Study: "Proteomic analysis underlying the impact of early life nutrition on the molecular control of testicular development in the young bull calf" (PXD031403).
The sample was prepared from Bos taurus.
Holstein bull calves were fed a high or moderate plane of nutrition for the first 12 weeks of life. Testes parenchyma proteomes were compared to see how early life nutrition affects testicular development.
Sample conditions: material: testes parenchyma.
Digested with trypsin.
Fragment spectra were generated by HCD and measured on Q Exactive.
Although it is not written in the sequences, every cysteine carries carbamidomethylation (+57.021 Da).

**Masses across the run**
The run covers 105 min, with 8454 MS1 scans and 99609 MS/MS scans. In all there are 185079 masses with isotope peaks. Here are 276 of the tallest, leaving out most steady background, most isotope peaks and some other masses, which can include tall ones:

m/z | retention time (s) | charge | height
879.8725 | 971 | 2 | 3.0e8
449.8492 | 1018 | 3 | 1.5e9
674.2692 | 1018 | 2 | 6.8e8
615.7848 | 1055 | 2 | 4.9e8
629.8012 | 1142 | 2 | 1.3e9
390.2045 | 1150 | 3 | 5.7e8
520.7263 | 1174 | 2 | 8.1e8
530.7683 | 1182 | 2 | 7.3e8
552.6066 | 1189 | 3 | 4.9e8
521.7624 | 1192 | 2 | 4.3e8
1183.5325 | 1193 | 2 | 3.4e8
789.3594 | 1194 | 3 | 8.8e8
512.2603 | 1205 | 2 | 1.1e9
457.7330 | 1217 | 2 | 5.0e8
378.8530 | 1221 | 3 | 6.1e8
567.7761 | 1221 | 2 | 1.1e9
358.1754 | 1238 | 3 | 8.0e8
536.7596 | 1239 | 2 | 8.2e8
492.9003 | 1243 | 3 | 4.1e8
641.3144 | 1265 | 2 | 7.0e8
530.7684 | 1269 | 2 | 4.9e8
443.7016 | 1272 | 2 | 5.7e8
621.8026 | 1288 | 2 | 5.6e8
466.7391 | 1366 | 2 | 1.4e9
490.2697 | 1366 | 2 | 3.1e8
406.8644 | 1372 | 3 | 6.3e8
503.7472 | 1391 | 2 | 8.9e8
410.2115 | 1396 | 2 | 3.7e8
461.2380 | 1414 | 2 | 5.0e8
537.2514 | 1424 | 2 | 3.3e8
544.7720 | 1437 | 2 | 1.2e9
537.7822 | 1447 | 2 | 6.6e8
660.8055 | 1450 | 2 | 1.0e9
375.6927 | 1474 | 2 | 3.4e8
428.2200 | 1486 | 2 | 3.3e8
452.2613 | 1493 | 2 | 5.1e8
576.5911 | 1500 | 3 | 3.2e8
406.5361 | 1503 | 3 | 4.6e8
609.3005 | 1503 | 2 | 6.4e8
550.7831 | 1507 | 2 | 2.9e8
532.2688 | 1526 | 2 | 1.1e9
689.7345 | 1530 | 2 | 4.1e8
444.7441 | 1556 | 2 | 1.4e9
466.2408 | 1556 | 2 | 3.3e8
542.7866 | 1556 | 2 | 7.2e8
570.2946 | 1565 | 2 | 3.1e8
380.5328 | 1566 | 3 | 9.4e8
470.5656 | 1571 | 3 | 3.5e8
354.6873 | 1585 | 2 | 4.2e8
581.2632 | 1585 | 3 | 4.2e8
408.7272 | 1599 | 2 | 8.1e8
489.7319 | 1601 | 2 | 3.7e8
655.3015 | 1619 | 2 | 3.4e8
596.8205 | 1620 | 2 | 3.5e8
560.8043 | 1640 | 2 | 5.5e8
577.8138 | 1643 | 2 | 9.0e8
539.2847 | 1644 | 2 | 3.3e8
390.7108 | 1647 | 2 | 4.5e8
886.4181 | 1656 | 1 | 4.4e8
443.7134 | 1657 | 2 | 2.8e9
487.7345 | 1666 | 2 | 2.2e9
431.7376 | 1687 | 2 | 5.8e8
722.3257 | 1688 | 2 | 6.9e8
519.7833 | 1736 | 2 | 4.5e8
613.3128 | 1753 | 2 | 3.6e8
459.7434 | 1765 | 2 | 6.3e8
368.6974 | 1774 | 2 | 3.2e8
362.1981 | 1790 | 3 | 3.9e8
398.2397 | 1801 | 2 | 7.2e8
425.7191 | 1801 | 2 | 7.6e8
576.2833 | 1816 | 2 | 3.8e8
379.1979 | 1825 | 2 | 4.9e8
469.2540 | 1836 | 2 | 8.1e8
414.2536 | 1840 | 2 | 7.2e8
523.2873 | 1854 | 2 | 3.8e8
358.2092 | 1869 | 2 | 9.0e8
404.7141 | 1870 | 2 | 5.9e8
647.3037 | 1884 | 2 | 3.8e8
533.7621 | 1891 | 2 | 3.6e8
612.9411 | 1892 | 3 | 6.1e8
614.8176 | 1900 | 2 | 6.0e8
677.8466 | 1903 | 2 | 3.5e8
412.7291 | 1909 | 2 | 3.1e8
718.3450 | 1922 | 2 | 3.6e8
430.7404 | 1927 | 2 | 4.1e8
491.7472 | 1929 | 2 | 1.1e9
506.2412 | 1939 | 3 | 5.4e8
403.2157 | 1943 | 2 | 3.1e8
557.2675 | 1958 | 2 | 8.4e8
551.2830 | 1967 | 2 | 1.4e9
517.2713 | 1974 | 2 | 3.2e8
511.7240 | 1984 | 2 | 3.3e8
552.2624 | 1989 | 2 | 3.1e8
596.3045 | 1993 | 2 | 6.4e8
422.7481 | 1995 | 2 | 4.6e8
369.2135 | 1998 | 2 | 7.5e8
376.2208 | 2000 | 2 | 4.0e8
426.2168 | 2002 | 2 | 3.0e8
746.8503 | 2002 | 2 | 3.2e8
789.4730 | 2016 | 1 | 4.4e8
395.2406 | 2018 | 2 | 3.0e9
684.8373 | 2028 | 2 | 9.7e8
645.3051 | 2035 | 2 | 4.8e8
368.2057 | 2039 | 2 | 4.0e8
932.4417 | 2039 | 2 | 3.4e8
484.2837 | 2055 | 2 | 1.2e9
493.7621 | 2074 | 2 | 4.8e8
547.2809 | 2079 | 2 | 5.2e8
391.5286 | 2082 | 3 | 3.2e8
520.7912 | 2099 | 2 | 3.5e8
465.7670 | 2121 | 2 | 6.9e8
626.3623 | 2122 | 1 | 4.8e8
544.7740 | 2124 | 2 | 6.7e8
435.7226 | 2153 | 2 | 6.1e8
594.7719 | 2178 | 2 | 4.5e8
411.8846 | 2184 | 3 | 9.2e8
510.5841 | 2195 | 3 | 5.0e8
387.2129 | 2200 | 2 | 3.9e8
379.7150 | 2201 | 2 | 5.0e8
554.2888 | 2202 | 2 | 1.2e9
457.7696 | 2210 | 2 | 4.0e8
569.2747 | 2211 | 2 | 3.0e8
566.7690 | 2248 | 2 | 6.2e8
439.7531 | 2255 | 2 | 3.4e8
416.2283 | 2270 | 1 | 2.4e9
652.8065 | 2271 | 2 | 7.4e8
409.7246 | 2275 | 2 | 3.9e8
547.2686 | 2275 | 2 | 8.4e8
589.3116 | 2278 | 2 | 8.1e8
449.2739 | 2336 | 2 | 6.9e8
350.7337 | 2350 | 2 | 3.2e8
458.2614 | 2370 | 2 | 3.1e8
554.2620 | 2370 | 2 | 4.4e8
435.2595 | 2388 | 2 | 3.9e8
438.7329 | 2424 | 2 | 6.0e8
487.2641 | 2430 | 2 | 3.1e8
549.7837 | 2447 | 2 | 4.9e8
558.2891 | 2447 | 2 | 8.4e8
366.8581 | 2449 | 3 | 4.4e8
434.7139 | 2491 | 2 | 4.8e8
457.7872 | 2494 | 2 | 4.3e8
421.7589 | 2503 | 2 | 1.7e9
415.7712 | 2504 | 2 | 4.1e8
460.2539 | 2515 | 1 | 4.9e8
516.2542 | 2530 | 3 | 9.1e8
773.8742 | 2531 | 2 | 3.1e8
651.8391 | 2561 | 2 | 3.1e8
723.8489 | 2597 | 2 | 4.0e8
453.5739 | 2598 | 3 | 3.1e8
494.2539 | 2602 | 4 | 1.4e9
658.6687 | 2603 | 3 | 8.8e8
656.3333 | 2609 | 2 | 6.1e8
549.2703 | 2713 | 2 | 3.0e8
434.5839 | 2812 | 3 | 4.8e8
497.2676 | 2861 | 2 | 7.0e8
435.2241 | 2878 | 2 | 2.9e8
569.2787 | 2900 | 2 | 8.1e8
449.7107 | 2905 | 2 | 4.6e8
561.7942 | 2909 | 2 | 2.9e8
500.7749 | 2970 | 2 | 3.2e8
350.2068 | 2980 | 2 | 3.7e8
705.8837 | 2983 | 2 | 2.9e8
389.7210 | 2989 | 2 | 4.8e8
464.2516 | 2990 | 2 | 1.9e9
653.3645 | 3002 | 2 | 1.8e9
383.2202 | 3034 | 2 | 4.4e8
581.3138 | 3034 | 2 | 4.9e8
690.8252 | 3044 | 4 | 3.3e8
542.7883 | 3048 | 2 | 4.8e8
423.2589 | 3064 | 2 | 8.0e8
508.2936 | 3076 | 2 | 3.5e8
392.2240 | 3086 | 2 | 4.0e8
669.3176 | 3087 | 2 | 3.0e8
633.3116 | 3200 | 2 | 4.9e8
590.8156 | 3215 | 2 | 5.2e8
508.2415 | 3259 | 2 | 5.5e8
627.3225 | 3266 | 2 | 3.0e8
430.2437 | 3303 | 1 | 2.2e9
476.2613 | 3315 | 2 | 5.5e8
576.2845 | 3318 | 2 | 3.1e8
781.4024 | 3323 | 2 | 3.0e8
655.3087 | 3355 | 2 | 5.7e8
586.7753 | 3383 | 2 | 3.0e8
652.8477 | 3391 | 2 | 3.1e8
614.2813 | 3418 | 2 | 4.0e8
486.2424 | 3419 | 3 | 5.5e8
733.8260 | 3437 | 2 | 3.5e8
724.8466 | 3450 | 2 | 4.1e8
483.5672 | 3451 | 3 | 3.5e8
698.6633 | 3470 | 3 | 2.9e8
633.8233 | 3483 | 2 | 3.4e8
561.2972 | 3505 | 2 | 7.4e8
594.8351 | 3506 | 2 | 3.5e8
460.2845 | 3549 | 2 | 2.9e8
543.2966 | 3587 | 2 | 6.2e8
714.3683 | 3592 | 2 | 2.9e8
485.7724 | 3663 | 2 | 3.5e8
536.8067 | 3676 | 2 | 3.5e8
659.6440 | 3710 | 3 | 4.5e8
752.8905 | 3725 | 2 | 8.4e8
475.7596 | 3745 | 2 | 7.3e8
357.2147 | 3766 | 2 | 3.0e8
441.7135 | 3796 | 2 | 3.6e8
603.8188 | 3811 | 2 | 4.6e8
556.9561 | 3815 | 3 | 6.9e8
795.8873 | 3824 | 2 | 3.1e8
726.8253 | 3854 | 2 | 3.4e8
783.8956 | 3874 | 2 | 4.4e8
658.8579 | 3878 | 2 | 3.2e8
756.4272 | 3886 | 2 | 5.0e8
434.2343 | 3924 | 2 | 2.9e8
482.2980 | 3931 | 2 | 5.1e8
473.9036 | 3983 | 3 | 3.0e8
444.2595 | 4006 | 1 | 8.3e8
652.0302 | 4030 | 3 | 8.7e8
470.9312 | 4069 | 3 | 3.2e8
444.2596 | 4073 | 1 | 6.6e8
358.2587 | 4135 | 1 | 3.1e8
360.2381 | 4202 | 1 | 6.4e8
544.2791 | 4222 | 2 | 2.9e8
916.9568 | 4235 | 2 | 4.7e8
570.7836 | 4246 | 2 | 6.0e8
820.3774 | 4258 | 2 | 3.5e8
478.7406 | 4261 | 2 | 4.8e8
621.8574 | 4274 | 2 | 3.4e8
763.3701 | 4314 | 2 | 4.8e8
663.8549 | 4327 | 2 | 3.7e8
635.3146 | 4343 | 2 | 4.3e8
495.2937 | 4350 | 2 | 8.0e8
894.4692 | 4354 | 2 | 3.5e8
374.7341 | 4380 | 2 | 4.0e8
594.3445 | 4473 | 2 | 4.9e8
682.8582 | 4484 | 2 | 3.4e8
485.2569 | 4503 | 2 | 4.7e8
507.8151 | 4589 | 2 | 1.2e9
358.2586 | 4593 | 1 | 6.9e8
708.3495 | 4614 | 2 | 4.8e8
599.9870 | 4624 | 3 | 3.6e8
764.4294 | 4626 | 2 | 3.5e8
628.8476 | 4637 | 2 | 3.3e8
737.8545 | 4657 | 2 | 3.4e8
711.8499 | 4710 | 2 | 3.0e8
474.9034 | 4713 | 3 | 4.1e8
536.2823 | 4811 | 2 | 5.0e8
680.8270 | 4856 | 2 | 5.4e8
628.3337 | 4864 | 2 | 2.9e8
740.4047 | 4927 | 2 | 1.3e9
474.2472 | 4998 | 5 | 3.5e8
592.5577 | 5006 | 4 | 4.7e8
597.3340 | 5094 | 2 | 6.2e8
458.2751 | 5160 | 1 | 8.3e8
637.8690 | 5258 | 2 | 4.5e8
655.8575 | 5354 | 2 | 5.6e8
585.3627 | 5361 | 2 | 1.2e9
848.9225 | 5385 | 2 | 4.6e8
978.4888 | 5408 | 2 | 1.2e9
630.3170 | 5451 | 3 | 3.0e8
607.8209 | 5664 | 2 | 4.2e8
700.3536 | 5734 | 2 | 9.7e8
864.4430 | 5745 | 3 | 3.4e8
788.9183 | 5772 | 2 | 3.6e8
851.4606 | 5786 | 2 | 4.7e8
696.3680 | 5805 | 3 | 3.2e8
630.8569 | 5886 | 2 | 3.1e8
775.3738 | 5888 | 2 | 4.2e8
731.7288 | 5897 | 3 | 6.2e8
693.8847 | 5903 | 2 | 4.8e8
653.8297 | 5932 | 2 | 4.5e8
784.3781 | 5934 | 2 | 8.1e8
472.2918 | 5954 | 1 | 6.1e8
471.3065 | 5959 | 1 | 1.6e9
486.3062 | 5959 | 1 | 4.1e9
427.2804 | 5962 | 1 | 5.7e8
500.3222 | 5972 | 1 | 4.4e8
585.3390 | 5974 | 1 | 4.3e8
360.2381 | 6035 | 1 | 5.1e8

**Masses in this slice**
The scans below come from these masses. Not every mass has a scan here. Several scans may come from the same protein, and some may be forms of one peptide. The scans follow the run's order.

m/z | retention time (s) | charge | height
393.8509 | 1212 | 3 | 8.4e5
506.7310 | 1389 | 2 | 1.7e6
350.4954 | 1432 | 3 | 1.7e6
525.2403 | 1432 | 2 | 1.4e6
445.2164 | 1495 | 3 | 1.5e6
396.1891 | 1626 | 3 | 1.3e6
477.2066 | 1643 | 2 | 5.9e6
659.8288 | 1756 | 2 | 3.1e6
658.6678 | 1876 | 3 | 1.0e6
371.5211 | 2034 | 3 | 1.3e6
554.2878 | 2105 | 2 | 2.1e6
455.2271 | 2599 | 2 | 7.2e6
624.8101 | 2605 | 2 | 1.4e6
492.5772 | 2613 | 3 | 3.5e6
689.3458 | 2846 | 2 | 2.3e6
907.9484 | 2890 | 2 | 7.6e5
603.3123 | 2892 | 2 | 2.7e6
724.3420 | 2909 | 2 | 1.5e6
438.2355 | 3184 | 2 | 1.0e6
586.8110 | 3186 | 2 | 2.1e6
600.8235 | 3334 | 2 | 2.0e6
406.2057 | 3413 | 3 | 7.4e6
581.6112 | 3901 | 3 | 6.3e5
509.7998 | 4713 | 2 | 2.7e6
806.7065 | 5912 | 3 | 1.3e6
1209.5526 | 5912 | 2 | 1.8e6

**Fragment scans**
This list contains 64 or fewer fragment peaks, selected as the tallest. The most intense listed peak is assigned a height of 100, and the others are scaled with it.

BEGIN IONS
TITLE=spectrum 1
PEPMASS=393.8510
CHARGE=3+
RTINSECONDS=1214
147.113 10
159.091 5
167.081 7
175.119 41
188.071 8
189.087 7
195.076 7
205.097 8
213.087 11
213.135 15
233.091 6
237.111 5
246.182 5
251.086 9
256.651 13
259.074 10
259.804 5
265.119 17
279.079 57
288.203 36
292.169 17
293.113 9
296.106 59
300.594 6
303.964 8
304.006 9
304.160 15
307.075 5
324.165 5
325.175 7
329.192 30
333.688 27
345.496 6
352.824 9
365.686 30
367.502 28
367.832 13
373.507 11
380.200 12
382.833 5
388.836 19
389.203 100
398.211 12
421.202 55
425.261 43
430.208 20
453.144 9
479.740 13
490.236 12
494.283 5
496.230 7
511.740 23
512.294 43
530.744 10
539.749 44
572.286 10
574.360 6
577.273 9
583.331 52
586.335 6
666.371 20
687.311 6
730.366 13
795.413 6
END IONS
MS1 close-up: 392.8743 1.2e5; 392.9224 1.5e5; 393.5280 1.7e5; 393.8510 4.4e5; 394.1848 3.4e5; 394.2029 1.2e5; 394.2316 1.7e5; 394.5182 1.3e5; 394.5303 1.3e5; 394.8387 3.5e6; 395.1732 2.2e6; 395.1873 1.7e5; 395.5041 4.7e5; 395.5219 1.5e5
Top hit: TSREESWER
Confidence in the match: 90%
Could also be: none
Source protein: LUC7 like (LUC7L, F1MMH3)
Annotation: 175.119 -> y_1, 304.160 -> y_2, 490.236 -> y_3, 577.273 -> y_4, 496.230 -> y_7^2, 539.749 -> y_8^2, 189.087 -> b_2, 237.111 -> y_3-17^2, 530.744 -> y_8-18^2, 159.091 -> imm W
Likely co-fragmented peptide: CYEM[Oxidation]ASHLR, 3+, precursor 394.84. Ions: 288.203 -> y_2, 425.261 -> y_3, 453.144 -> b_3, 512.294 -> y_4, 583.331 -> y_5, 730.366 -> y_6

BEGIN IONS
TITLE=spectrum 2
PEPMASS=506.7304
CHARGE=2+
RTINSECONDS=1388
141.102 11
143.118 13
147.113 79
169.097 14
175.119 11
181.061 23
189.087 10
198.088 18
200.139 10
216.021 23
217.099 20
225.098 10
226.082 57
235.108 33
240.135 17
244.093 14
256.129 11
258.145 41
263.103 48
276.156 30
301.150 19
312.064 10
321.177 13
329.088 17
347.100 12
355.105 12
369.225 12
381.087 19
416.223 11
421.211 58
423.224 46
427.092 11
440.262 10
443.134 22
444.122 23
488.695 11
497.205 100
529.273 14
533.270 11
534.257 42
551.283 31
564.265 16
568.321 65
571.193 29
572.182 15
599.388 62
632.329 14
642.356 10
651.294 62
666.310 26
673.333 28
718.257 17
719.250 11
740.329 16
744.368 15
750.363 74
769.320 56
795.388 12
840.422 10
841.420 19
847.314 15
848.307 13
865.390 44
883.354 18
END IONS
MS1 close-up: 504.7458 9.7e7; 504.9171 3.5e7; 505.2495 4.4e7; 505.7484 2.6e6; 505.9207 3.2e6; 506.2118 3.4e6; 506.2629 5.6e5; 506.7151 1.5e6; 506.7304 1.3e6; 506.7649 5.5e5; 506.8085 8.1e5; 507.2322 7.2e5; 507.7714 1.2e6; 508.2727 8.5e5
Top hit: FDVSNESSK
Confidence in the match: 90%
Could also be: none
Source protein: Thyroid hormone receptor interactor 11 (TRIP11, A0A3Q1MQ84)
Annotation: 147.113 -> y_1, 321.177 -> y_3, 564.265 -> y_5, 651.294 -> y_6, 750.363 -> y_7, 865.390 -> y_8, 263.103 -> b_2, 217.099 -> y_4-17^2, 235.108 -> a_2, 301.150 -> internal-VSN

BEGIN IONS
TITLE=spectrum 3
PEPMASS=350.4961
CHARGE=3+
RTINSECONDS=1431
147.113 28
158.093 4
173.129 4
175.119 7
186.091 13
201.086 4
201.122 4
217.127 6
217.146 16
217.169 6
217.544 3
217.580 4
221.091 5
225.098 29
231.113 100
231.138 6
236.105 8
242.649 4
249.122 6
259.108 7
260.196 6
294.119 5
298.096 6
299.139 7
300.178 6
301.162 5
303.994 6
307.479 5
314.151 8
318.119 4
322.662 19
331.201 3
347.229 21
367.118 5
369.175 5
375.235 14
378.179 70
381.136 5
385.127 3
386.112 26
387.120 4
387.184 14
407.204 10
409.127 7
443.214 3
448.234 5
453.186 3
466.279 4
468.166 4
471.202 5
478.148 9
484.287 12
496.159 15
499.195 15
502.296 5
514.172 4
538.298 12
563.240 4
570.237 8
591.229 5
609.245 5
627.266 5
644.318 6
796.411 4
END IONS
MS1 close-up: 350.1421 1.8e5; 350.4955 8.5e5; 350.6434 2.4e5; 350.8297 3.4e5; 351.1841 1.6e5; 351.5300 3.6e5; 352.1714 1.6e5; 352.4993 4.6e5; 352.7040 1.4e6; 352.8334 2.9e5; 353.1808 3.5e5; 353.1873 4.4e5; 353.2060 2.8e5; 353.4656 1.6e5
Top hit: EFECHSLK
Confidence in the match: 99%
Could also be: none
Source protein: Thyroid hormone receptor interactor 11 (TRIP11, A0A3Q1MQ84)
Annotation: 147.113 -> y_1, 260.196 -> y_2, 347.229 -> y_3, 484.287 -> y_4, 242.649 -> y_4^2, 644.318 -> y_5, 322.662 -> y_5^2, 387.184 -> y_6^2, 307.479 -> y_7^3, 466.279 -> y_4-18, 314.151 -> y_5-17^2, 378.179 -> y_6-18^2, 259.108 -> b_2-18, 249.122 -> a_2, 367.118 -> internal-CHS-18, 385.127 -> internal-CHS, 514.172 -> internal-ECHS

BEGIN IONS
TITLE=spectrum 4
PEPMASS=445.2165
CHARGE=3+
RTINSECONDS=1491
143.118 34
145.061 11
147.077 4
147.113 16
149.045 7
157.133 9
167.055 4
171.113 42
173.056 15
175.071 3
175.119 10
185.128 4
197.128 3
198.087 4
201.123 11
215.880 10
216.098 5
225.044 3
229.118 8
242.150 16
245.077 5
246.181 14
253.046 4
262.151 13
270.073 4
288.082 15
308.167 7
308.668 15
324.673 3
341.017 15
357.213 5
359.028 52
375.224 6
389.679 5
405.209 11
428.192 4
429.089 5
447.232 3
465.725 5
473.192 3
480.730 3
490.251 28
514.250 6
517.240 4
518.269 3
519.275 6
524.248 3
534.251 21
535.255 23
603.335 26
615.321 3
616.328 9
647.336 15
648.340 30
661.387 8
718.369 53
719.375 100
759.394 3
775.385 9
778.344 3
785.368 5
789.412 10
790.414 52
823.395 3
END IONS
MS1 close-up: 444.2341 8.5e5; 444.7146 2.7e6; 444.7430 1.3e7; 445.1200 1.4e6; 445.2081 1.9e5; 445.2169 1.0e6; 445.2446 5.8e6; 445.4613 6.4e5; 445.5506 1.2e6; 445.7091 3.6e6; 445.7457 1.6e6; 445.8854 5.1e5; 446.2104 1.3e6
Top hit: LDEANAALDSASR with an M+1 precursor
Confidence in the match: 75%
Could also be: LDEAN[Deamidated]AALDSASR, 15%
The 1 Da shift has two readings: isotope or deamidation.
Source protein: Thyroid hormone receptor interactor 11 (TRIP11, A0A3Q1MQ84)
Annotation under the best match: 175.119 -> y_1, 262.151 -> y_2, 535.255 -> y_5, 648.340 -> y_6, 324.673 -> y_6^2, 719.375 -> y_7, 790.414 -> y_8, 229.118 -> b_2, 517.240 -> y_5-18, 201.123 -> a_2

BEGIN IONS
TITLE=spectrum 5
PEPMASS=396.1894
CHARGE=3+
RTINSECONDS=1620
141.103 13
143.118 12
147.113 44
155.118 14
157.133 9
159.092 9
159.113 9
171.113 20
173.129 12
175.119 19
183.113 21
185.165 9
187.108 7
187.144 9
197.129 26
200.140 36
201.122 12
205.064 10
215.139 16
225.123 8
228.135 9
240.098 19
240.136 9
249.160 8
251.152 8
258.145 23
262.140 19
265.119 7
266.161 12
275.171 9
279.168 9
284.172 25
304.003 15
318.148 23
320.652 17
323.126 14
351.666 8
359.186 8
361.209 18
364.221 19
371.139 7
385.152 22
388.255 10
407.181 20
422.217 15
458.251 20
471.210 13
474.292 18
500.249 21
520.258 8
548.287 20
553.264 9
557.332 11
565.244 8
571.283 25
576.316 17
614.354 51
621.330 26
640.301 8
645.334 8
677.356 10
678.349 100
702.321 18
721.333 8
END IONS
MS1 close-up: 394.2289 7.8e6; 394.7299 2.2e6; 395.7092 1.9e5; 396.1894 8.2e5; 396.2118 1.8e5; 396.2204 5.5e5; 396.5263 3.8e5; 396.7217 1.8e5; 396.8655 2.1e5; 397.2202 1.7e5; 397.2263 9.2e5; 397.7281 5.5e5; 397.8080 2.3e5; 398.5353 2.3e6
Top hit: NIEQMATDHK
Confidence in the match: 99%
Could also be: none
Source protein: Thyroid hormone receptor interactor 11 (TRIP11, A0A3Q1MQ84)
Annotation: 147.113 -> y_1, 284.172 -> y_2, 500.249 -> y_4, 571.283 -> y_5, 702.321 -> y_6, 351.666 -> y_6^2, 228.135 -> b_2, 266.161 -> y_2-18, 407.181 -> y_7-17^2, 471.210 -> y_8-18^2, 200.140 -> a_2
Likely co-fragmented peptide: LGM[Oxidation]IVDK, 2+, precursor 396.22. Ions: 171.113 -> b_2, 262.140 -> y_2, 318.148 -> b_3, 361.209 -> y_3, 474.292 -> y_4, 621.330 -> y_5, 678.349 -> y_6

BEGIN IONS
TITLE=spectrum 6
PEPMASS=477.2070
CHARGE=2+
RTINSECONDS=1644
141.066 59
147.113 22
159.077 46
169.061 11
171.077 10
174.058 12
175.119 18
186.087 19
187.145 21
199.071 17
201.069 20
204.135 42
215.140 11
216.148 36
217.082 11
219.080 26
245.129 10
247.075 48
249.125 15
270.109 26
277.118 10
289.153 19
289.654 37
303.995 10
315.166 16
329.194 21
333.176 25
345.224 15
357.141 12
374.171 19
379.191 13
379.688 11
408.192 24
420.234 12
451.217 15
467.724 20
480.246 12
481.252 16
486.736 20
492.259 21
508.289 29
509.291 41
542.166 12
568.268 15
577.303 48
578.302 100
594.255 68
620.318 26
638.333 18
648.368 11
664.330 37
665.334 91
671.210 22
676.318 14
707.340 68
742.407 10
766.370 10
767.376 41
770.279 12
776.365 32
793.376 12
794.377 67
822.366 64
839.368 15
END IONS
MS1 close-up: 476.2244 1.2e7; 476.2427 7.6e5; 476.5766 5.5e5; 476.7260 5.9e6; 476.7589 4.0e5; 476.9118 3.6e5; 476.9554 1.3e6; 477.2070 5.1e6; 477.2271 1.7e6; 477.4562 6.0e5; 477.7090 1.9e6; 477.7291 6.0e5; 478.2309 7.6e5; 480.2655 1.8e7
Top hit: MDLGECTK
Confidence in the match: 99%
Could also be: none
Source protein: LUC7 like (LUC7L, F1MMH3)
Annotation: 147.113 -> y_1, 408.192 -> y_3, 594.255 -> y_5, 707.340 -> y_6, 822.366 -> y_7, 247.075 -> b_2, 219.080 -> a_2

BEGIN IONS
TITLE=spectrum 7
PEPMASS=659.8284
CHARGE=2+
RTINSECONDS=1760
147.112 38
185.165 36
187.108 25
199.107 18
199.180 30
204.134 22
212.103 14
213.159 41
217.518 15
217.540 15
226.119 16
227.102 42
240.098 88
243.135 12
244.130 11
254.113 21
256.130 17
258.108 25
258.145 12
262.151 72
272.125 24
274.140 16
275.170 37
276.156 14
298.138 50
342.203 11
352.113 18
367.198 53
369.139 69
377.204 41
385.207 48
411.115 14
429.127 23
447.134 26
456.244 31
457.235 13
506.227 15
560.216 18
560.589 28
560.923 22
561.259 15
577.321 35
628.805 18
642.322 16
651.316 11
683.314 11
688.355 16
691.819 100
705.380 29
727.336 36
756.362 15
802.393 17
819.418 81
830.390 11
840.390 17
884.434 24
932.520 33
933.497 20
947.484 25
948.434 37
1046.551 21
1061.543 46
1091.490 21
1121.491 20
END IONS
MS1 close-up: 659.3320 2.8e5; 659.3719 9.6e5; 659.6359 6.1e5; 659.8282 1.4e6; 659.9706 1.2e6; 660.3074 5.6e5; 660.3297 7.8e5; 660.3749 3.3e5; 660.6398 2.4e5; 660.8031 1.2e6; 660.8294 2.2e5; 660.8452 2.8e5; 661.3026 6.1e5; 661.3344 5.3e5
Top hit: EQELNQSITEK
Confidence in the match: 99%
Could also be: none
Source protein: Thyroid hormone receptor interactor 11 (TRIP11, A0A3Q1MQ84)
Annotation: 147.112 -> y_1, 276.156 -> y_2, 377.204 -> y_3, 577.321 -> y_5, 705.380 -> y_6, 819.418 -> y_7, 932.520 -> y_8, 1061.543 -> y_9, 258.108 -> b_2, 258.145 -> y_2-18, 688.355 -> y_6-17, 802.393 -> y_7-17, 240.098 -> b_2-18, 369.139 -> b_3-18, 651.316 -> prec-17^2

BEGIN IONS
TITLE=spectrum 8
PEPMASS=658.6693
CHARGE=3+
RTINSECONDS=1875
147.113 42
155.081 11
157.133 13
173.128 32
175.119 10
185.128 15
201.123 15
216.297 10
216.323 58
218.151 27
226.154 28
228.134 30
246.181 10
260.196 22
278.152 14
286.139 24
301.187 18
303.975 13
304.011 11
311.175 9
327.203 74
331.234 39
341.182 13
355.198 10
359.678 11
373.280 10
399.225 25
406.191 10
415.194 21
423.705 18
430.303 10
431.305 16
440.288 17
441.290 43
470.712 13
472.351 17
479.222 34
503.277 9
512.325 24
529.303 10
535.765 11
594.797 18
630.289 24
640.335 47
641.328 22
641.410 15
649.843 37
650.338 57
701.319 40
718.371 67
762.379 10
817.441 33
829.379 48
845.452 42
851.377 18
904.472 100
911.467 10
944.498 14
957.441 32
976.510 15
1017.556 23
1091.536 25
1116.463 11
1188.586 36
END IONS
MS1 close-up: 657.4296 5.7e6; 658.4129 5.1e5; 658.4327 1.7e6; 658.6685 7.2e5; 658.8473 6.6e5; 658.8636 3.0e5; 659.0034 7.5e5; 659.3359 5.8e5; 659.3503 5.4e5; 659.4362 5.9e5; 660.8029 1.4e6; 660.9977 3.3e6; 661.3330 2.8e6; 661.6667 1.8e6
Top hit: QRDETAQQLSVSQEQVK
Confidence in the match: 99%
Could also be: none
Source protein: Thyroid hormone receptor interactor 11 (TRIP11, A0A3Q1MQ84)
Annotation: 147.113 -> y_1, 246.181 -> y_2, 503.277 -> y_4, 718.371 -> y_6, 817.441 -> y_7, 904.472 -> y_8, 1017.556 -> y_9, 630.289 -> b_5, 701.319 -> b_6, 829.379 -> b_7, 415.194 -> b_7^2, 957.441 -> b_8, 479.222 -> b_8^2, 535.765 -> b_9^2, 406.191 -> b_7-18^2, 470.712 -> b_8-17^2
Likely co-fragmented peptide: KPDTIEVQQMK, 2+, precursor 658.85. Ions: 226.154 -> b_2, 278.152 -> y_2, 341.182 -> b_3, 762.379 -> y_6, 976.510 -> y_8, 1091.536 -> y_9, 1188.586 -> y_10

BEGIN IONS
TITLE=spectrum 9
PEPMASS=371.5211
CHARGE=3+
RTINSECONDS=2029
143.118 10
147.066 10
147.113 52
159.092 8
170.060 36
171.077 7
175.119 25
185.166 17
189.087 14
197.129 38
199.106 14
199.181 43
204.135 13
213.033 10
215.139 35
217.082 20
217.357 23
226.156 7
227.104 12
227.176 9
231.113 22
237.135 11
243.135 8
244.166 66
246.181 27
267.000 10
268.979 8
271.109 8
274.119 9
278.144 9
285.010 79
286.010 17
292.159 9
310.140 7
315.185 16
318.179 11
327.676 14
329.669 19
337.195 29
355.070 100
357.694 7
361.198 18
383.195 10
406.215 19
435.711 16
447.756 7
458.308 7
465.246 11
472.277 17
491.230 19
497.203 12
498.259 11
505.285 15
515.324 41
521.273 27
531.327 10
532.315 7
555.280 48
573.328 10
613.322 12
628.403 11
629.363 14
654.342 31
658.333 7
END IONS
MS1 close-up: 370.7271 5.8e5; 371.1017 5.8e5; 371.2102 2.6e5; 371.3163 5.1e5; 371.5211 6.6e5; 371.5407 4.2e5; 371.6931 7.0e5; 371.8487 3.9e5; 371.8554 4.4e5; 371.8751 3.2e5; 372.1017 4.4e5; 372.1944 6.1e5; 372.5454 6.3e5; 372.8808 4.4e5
Top hit: LESEVGHWR
Confidence in the match: 99%
Could also be: none
Source protein: Thyroid hormone receptor interactor 11 (TRIP11, A0A3Q1MQ84)
Annotation: 175.119 -> y_1, 361.198 -> y_2, 498.259 -> y_3, 555.280 -> y_4, 278.144 -> y_4^2, 654.342 -> y_5, 327.676 -> y_5^2, 435.711 -> y_7^2, 243.135 -> b_2, 383.195 -> y_6-18^2, 491.230 -> y_8-18^2, 215.139 -> a_2, 159.092 -> imm W

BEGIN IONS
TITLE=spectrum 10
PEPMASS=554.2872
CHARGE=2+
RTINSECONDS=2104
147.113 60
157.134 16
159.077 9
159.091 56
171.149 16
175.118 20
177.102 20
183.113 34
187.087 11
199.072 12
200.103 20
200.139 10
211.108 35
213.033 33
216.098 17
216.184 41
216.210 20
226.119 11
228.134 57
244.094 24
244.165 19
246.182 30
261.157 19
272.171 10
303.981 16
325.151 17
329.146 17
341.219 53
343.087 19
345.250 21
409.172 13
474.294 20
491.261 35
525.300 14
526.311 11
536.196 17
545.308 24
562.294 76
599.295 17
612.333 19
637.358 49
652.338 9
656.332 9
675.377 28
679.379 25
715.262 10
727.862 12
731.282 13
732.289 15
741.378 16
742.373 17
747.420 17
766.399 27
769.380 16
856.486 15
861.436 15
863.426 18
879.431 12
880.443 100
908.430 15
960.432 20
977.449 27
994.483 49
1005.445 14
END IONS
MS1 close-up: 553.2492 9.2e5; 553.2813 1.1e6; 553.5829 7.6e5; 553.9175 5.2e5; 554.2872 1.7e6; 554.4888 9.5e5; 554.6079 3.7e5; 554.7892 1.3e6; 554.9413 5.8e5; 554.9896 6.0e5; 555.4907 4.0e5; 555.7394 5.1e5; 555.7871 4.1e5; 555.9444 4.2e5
Top hit: LNNEYEVVK
Confidence in the match: 99%
Could also be: none
Source protein: Thyroid hormone receptor interactor 11 (TRIP11, A0A3Q1MQ84)
Annotation: 147.113 -> y_1, 246.182 -> y_2, 345.250 -> y_3, 474.294 -> y_4, 637.358 -> y_5, 766.399 -> y_6, 880.443 -> y_7, 994.483 -> y_8, 228.134 -> b_2, 211.108 -> b_2-17, 325.151 -> b_3-17, 200.139 -> a_2, 536.196 -> internal-NEYE

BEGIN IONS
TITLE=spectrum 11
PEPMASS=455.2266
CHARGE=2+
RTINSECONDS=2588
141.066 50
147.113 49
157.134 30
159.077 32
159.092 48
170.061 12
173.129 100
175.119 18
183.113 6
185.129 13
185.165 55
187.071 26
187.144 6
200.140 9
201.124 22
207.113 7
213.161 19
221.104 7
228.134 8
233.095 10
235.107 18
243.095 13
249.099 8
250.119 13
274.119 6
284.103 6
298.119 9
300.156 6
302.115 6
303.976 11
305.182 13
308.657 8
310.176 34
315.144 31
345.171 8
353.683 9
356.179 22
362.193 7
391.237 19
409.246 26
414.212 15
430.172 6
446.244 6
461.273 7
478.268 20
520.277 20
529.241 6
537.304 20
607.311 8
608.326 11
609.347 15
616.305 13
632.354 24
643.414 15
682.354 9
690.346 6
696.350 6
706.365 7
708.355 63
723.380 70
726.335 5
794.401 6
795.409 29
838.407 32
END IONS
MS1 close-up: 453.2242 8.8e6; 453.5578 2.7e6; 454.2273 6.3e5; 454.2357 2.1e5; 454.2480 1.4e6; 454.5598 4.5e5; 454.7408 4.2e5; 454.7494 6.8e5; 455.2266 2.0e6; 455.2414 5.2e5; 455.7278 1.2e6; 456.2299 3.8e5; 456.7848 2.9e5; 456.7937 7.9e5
Top hit: ADWQVYK
Confidence in the match: 99%
Could also be: none
Source protein: Transcription factor A, mitochondrial (TFAM, Q0II87)
Annotation: 147.113 -> y_1, 310.176 -> y_2, 409.246 -> y_3, 537.304 -> y_4, 723.380 -> y_5, 362.193 -> y_5^2, 838.407 -> y_6, 187.071 -> b_2, 520.277 -> y_4-17, 353.683 -> y_5-17^2, 159.077 -> a_2, 414.212 -> internal-WQV, 430.172 -> internal-DWQ, 529.241 -> internal-DWQV, 159.092 -> imm W
Likely co-fragmented peptide: LADFGVSAK, 2+, precursor 454.25. Ions: 185.129 -> b_2, 300.156 -> b_3, 305.182 -> y_3, 461.273 -> y_5, 690.346 -> b_7, 794.401 -> y_8

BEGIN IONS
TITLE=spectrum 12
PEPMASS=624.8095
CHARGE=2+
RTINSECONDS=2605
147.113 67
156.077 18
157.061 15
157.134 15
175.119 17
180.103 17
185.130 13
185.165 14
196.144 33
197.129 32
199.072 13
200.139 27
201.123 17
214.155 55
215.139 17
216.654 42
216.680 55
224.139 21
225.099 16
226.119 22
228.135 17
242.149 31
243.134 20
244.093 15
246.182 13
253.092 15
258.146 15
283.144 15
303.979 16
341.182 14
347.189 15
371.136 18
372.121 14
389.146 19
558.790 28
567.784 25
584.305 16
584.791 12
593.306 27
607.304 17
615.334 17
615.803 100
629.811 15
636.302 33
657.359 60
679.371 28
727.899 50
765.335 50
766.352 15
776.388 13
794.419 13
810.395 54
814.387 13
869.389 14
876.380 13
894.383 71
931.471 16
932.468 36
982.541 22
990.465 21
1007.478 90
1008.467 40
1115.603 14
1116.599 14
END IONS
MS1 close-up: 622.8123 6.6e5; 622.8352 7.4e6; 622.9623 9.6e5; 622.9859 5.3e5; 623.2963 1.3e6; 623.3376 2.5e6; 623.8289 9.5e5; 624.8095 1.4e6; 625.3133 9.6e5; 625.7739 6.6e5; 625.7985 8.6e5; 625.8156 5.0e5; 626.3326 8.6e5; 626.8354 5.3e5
Top hit: QILEECESLK
Confidence in the match: 99%
Could also be: none
Source protein: Thyroid hormone receptor interactor 11 (TRIP11, A0A3Q1MQ84)
Annotation: 147.113 -> y_1, 636.302 -> y_5, 765.335 -> y_6, 894.383 -> y_7, 1007.478 -> y_8, 242.149 -> b_2, 876.380 -> y_7-18, 224.139 -> b_2-18, 214.155 -> a_2, 615.803 -> prec-18^2

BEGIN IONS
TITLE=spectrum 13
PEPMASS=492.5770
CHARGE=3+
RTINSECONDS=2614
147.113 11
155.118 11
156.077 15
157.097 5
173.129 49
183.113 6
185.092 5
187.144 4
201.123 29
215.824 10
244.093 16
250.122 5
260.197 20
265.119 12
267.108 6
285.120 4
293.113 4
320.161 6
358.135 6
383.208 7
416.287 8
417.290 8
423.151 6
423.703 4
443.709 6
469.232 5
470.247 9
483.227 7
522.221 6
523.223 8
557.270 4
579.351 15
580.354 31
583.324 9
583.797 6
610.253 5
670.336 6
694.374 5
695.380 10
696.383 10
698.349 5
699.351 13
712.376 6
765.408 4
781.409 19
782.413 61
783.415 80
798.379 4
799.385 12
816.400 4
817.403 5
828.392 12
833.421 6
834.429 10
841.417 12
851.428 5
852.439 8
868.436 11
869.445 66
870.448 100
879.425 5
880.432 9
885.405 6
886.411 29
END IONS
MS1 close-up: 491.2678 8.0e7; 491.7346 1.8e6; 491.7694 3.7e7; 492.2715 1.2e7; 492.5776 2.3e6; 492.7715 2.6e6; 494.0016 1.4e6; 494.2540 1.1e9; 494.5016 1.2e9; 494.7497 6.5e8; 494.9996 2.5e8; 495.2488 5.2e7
Top hit: YEQTIEELSHAR
Confidence in the match: 90%
Could also be: none
Source protein: Thyroid hormone receptor interactor 11 (TRIP11, A0A3Q1MQ84)
Annotation: 470.247 -> y_4, 712.376 -> y_6, 841.417 -> y_7, 293.113 -> b_2, 522.221 -> b_4, 583.797 -> y_10-17^2, 265.119 -> a_2

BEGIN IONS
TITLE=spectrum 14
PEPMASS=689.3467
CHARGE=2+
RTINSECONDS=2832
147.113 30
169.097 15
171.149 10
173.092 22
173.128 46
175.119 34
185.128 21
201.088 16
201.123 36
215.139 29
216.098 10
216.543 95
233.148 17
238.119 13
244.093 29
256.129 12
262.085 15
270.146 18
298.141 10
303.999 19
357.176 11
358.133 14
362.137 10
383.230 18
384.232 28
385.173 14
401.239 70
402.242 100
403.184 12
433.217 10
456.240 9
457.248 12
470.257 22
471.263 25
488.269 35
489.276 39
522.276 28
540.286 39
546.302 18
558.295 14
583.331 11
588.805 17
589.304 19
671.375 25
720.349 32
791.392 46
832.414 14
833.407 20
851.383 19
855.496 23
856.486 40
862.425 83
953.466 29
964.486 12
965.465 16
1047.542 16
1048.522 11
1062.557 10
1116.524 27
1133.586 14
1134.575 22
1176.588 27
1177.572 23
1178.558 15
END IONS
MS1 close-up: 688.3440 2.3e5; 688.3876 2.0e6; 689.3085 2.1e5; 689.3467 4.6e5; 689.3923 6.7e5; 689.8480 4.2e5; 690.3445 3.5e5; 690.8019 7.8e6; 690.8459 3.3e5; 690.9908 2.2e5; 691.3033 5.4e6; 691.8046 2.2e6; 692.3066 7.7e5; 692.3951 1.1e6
Top hit: LSDSIAASSELER
Confidence in the match: 99%
Could also be: none
Source protein: Thyroid hormone receptor interactor 11 (TRIP11, A0A3Q1MQ84)
Annotation: 175.119 -> y_1, 720.349 -> y_6, 791.392 -> y_7, 862.425 -> y_8, 1062.557 -> y_10, 1177.572 -> y_11, 201.123 -> b_2, 403.184 -> b_4, 832.414 -> b_9, 298.141 -> b_3-18, 385.173 -> b_4-18, 173.128 -> a_2

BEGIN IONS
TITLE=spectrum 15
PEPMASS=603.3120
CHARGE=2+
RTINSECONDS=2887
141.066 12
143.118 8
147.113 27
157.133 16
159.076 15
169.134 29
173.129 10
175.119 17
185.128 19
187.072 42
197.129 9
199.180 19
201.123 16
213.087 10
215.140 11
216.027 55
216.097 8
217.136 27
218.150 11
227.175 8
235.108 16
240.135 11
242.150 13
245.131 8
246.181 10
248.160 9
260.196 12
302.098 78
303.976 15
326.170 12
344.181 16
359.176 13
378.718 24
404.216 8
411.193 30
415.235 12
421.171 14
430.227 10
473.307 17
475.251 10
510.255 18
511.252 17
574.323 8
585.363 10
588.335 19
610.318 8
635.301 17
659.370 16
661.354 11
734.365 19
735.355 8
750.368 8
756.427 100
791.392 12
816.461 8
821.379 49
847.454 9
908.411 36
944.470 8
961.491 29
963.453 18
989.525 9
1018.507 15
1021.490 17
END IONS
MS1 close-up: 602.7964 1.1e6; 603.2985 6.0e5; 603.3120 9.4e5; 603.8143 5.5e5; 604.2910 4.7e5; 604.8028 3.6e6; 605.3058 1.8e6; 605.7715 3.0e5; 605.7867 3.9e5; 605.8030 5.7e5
Top hit: LMNLVNSTEGK
Confidence in the match: 85%
Could also be: none
Source protein: Thyroid hormone receptor interactor 11 (TRIP11, A0A3Q1MQ84)
Annotation: 147.113 -> y_1, 635.301 -> y_6, 734.365 -> y_7, 847.454 -> y_8, 961.491 -> y_9, 245.131 -> b_2, 359.176 -> b_3, 944.470 -> y_9-17, 217.136 -> a_2

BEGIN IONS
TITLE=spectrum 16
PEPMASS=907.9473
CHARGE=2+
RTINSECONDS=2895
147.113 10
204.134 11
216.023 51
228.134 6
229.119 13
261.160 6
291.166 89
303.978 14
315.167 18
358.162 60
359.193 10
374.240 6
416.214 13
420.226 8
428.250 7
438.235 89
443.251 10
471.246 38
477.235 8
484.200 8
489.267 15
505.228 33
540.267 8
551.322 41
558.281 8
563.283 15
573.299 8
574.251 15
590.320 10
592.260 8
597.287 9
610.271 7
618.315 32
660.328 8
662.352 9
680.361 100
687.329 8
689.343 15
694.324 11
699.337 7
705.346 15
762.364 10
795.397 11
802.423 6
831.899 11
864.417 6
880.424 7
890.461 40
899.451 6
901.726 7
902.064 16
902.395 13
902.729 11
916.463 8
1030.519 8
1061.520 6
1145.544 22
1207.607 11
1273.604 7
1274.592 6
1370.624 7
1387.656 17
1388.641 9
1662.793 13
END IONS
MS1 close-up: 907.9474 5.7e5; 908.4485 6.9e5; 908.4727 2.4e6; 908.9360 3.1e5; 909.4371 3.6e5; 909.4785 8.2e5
Top hit: LSNLNQDNNLAEDNLK
Confidence in the match: 99%
Could also be: none
Source protein: Thyroid hormone receptor interactor 11 (TRIP11, A0A3Q1MQ84)
Annotation: 147.113 -> y_1, 374.240 -> y_3, 489.267 -> y_4, 618.315 -> y_5, 689.343 -> y_6, 802.423 -> y_7, 916.463 -> y_8, 1030.519 -> y_9, 1145.544 -> y_10, 1273.604 -> y_11, 1387.656 -> y_12, 694.324 -> y_12^2, 315.167 -> b_3, 428.250 -> b_4, 1370.624 -> y_12-17

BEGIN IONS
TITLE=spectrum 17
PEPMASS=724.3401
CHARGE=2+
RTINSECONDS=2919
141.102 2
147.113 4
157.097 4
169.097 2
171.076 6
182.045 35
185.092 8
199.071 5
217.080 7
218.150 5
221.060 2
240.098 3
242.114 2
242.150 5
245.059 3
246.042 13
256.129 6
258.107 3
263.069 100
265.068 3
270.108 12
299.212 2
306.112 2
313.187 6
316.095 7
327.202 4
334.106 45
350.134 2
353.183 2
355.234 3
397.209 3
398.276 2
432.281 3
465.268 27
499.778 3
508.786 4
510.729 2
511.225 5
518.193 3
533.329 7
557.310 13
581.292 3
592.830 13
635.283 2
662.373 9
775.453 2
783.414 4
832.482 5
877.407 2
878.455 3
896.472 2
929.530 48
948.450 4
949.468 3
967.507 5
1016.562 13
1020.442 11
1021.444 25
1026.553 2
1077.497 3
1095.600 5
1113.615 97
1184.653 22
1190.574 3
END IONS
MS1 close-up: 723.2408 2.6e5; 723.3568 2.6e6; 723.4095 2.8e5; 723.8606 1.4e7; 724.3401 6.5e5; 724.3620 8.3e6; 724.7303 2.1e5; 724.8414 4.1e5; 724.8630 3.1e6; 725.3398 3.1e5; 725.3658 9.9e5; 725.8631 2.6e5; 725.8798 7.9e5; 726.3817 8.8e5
Top hit: EQLEAELCQAEK
Confidence in the match: 90%
Could also be: none
Source protein: Thyroid hormone receptor interactor 11 (TRIP11, A0A3Q1MQ84)
Annotation: 147.113 -> y_1, 635.283 -> y_5, 877.407 -> y_7, 948.450 -> y_8, 1077.497 -> y_9, 1190.574 -> y_10, 258.107 -> b_2, 240.098 -> b_2-18, 353.183 -> b_3-18
Likely co-fragmented peptide: DM[Oxidation]APSPGIETTLAK, 2+, precursor 723.86. Ions: 218.150 -> y_2, 263.069 -> b_2, 334.106 -> b_3, 432.281 -> y_4, 518.193 -> b_5, 533.329 -> y_5, 662.373 -> y_6, 775.453 -> y_7, 832.482 -> y_8, 929.530 -> y_9, 1016.562 -> y_10, 1113.615 -> y_11, 1184.653 -> y_12

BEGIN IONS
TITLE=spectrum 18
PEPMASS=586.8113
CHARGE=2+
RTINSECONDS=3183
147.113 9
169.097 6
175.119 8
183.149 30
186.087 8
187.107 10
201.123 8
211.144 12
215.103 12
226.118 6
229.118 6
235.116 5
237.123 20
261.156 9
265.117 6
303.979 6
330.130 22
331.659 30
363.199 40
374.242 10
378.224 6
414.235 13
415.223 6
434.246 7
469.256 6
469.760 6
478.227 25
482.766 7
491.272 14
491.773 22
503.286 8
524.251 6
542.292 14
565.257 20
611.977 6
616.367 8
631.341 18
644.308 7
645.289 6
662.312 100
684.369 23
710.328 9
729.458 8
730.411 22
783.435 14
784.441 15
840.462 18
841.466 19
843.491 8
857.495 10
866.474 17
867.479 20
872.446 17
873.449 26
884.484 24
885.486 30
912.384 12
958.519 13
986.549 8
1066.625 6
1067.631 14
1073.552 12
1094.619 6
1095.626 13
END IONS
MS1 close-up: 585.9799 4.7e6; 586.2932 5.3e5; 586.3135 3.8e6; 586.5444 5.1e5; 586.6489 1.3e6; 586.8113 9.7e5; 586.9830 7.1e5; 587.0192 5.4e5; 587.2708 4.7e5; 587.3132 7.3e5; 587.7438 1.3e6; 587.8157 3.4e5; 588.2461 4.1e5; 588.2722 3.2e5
Top hit: VDDLVEQLNK
Confidence in the match: 99%
Could also be: none
Source protein: Thyroid hormone receptor interactor 11 (TRIP11, A0A3Q1MQ84)
Annotation: 147.113 -> y_1, 261.156 -> y_2, 374.242 -> y_3, 631.341 -> y_5, 730.411 -> y_6, 843.491 -> y_7, 958.519 -> y_8, 1073.552 -> y_9, 215.103 -> b_2, 330.130 -> b_3, 187.107 -> a_2
Likely co-fragmented peptide: IGRIEDVTPIPSDSTR, 3+, precursor 585.98. Ions: 175.119 -> y_1, 363.199 -> y_3, 478.227 -> y_4, 565.257 -> y_5, 662.312 -> y_6, 684.369 -> b_6, 783.435 -> b_7, 872.446 -> y_8, 884.484 -> b_8, 1094.619 -> b_10

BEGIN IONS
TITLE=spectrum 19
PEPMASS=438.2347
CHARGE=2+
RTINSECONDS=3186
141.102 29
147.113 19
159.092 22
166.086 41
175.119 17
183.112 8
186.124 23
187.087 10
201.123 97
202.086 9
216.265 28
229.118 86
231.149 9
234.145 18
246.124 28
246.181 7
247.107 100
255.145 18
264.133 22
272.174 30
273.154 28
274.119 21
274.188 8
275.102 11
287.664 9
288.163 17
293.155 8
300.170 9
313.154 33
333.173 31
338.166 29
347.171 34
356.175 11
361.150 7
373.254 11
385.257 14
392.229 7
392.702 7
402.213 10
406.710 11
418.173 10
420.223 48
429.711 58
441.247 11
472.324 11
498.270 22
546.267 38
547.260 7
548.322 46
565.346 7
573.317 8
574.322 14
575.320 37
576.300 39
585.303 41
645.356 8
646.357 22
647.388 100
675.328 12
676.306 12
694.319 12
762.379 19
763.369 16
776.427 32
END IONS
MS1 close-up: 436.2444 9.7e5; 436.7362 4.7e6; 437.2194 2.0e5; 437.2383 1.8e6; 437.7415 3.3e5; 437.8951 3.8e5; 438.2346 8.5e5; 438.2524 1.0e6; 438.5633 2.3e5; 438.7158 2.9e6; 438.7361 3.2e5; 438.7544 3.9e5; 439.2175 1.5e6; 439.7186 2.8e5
Top hit: LWNLDSK
Confidence in the match: 85%
Could also be: none
Source protein: Striatin-3 (STRN3, A5D7H2)
Annotation: 147.113 -> y_1, 234.145 -> y_2, 576.300 -> y_5, 762.379 -> y_6, 300.170 -> b_2, 272.174 -> a_2, 159.092 -> imm W
Likely co-fragmented peptide: VEVYLPR, 2+, precursor 438.25. Ions: 175.119 -> y_1, 229.118 -> b_2, 385.257 -> y_3, 548.322 -> y_4, 647.388 -> y_5, 776.427 -> y_6

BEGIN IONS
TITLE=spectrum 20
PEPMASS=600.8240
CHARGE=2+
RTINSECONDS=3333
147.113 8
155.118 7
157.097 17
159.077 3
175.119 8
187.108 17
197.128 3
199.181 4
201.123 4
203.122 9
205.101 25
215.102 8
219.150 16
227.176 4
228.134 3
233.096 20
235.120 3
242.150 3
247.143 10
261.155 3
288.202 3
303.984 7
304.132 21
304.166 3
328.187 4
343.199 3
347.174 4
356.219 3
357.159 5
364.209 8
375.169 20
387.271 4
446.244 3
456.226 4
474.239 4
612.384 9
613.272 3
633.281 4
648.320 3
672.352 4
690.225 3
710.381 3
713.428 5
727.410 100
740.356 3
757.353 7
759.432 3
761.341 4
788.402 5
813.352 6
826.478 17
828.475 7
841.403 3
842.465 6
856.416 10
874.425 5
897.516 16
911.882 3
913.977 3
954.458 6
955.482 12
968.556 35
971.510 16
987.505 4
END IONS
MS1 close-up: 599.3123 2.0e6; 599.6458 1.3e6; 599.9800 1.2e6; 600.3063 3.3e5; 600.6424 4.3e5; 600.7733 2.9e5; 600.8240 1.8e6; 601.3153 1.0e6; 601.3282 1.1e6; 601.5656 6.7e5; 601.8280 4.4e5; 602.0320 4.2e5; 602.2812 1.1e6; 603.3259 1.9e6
Top hit: TMAAVPQDVIR
Confidence in the match: 99%
Could also be: none
Source protein: BOS complex subunit NCLN (NCLN, A0AAA9TFI9)
Annotation: 175.119 -> y_1, 288.202 -> y_2, 387.271 -> y_3, 727.410 -> y_6, 364.209 -> y_6^2, 826.478 -> y_7, 897.516 -> y_8, 968.556 -> y_9, 233.096 -> b_2, 304.132 -> b_3, 375.169 -> b_4, 474.239 -> b_5, 710.381 -> y_6-17, 357.159 -> b_4-18, 456.226 -> b_5-18, 205.101 -> a_2, 347.174 -> a_4, 446.244 -> a_5, 187.108 -> internal-DV-28, 197.128 -> internal-VP, 215.102 -> internal-DV, 242.150 -> internal-AAV, 328.187 -> internal-DVI

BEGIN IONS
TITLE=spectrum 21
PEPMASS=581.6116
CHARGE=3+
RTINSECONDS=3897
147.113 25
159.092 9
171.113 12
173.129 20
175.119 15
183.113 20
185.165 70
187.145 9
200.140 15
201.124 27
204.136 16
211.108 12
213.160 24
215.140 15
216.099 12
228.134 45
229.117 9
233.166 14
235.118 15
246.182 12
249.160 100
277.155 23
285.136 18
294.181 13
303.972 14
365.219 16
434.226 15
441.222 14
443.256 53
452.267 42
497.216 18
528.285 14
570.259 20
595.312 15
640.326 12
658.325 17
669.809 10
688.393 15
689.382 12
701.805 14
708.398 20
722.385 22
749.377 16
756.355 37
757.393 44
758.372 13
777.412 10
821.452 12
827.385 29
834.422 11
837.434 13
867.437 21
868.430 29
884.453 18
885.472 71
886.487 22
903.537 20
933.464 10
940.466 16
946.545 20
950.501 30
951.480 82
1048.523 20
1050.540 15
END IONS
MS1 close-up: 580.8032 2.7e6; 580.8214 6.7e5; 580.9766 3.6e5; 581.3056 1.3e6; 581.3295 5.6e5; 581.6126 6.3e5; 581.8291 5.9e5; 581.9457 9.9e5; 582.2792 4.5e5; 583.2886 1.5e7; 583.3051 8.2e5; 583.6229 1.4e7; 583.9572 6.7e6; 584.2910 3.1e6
Top hit: INLAEDM[Oxidation]LAWEHER
Confidence in the match: 99%
Could also be: none
Source protein: BOS complex subunit NCLN (NCLN, A0AAA9TFI9)
Annotation: 175.119 -> y_1, 441.222 -> y_3, 570.259 -> y_4, 756.355 -> y_5, 827.385 -> y_6, 940.466 -> y_7, 701.805 -> y_11^2, 228.134 -> b_2, 669.809 -> y_11-64^2, 211.108 -> b_2-17, 200.140 -> a_2, 159.092 -> imm W

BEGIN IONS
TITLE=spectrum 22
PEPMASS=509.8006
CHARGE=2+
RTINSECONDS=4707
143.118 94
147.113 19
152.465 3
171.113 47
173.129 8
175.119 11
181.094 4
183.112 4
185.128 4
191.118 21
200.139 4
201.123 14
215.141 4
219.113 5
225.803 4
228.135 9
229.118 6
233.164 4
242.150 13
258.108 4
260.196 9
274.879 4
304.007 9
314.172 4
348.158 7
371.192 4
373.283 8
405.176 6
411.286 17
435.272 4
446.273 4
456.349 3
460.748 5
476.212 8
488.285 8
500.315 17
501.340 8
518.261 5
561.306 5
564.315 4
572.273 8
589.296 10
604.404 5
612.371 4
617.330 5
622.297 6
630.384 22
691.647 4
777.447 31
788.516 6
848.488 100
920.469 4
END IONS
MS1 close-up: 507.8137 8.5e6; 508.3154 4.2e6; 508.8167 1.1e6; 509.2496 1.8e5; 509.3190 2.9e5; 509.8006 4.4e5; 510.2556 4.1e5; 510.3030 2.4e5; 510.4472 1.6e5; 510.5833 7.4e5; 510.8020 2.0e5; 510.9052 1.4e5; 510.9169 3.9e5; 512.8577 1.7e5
Top hit: AVAFEQLLK
Confidence in the match: 99%
Could also be: none
Source protein: Thyroid hormone receptor interactor 11 (TRIP11, A0A3Q1MQ84)
Annotation: 147.113 -> y_1, 260.196 -> y_2, 373.283 -> y_3, 501.340 -> y_4, 630.384 -> y_5, 777.447 -> y_6, 848.488 -> y_7, 171.113 -> b_2, 242.150 -> b_3, 518.261 -> b_5, 612.371 -> y_5-18, 143.118 -> a_2, 191.118 -> internal-AF-28, 219.113 -> internal-AF, 258.108 -> internal-EQ, 348.158 -> internal-AFE, 371.192 -> internal-EQL, 405.176 -> internal-FEQ, 476.212 -> internal-AFEQ

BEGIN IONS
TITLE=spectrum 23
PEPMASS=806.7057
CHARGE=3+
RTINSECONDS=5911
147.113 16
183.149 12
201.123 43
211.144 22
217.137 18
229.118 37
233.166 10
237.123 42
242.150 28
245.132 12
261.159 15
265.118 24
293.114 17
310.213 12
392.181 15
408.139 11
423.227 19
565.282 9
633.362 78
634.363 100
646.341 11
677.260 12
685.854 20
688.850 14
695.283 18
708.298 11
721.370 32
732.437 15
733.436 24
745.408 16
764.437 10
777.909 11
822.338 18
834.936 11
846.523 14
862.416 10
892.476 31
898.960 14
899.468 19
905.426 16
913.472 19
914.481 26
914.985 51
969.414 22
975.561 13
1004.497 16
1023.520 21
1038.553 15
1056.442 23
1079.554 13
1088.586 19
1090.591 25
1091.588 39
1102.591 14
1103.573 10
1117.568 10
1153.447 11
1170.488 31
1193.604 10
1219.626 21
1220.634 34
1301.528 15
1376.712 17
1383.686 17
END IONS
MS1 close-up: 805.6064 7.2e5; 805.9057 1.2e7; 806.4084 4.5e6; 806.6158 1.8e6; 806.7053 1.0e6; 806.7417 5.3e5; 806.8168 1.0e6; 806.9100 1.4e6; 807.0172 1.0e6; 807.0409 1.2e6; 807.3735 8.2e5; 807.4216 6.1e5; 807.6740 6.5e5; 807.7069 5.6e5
Top hit: TYDTDVPLVLMNSFNTDEDTK
Confidence in the match: 99%
Could also be: none
Source protein: UTP--glucose-1-phosphate uridylyltransferase (UGP2, Q07130)
Annotation: 147.113 -> y_1, 708.298 -> y_6, 822.338 -> y_7, 969.414 -> y_8, 1056.442 -> y_9, 1170.488 -> y_10, 1301.528 -> y_11, 862.416 -> y_15^2, 265.118 -> b_2, 695.283 -> b_6, 905.426 -> b_8, 1004.497 -> b_9, 1117.568 -> b_10, 1153.447 -> y_10-17, 237.123 -> a_2, 310.213 -> internal-VPL

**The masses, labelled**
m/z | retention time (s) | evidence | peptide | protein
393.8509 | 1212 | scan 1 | TSREESWER | LUC7L
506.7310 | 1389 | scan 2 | FDVSNESSK | TRIP11
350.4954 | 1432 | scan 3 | EFECHSLK | TRIP11
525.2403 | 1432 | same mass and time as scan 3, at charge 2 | EFECHSLK | TRIP11
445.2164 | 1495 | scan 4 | LDEANAALDSASR with an M+1 precursor (uncertain) | TRIP11
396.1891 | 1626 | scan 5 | NIEQMATDHK | TRIP11
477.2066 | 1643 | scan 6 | MDLGECTK | LUC7L
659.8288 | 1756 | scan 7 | EQELNQSITEK | TRIP11
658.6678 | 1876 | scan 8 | QRDETAQQLSVSQEQVK | TRIP11
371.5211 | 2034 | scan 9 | LESEVGHWR | TRIP11
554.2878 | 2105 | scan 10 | LNNEYEVVK | TRIP11
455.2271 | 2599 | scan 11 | ADWQVYK | TFAM
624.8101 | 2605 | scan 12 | QILEECESLK | TRIP11
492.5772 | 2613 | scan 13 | YEQTIEELSHAR | TRIP11
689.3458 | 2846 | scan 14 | LSDSIAASSELER | TRIP11
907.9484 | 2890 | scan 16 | LSNLNQDNNLAEDNLK | TRIP11
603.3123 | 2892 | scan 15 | LMNLVNSTEGK | TRIP11
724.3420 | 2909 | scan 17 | EQLEAELCQAEK | TRIP11
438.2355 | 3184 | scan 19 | LWNLDSK | STRN3
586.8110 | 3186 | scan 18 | VDDLVEQLNK | TRIP11
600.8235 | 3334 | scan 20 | TMAAVPQDVIR | NCLN
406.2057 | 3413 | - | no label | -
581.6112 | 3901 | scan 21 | INLAEDM[Oxidation]LAWEHER | NCLN
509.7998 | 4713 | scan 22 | AVAFEQLLK | TRIP11
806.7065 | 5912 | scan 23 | TYDTDVPLVLMNSFNTDEDTK | UGP2
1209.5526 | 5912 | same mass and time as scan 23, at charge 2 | TYDTDVPLVLMNSFNTDEDTK | UGP2

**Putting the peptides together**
- Scans 1 and 6: 2 peptides of LUC7 like (LUC7L, F1MMH3). These scans cover residues 54-61 and 331-339 of its 371 residues.
- Scans 2, 3, 4, 5, 7, 8, 9, 10, 12, 13, 14, 15, 16, 17, 18 and 22: 16 peptides of Thyroid hormone receptor interactor 11 (TRIP11, A0A3Q1MQ84). These scans cover residues 184-192, 345-354, 403-418, 447-455, 479-489, 584-593, 718-729, 738-749, 780-789, 1334-1342, 1369-1381, 1493-1500, 1503-1511, 1647-1663, 1719-1731 and 1764-1774 of its 1975 residues.
- Scans 20 and 21: 2 peptides of BOS complex subunit NCLN (NCLN, A0AAA9TFI9). These scans cover residues 115-125 and 361-374 of its 635 residues.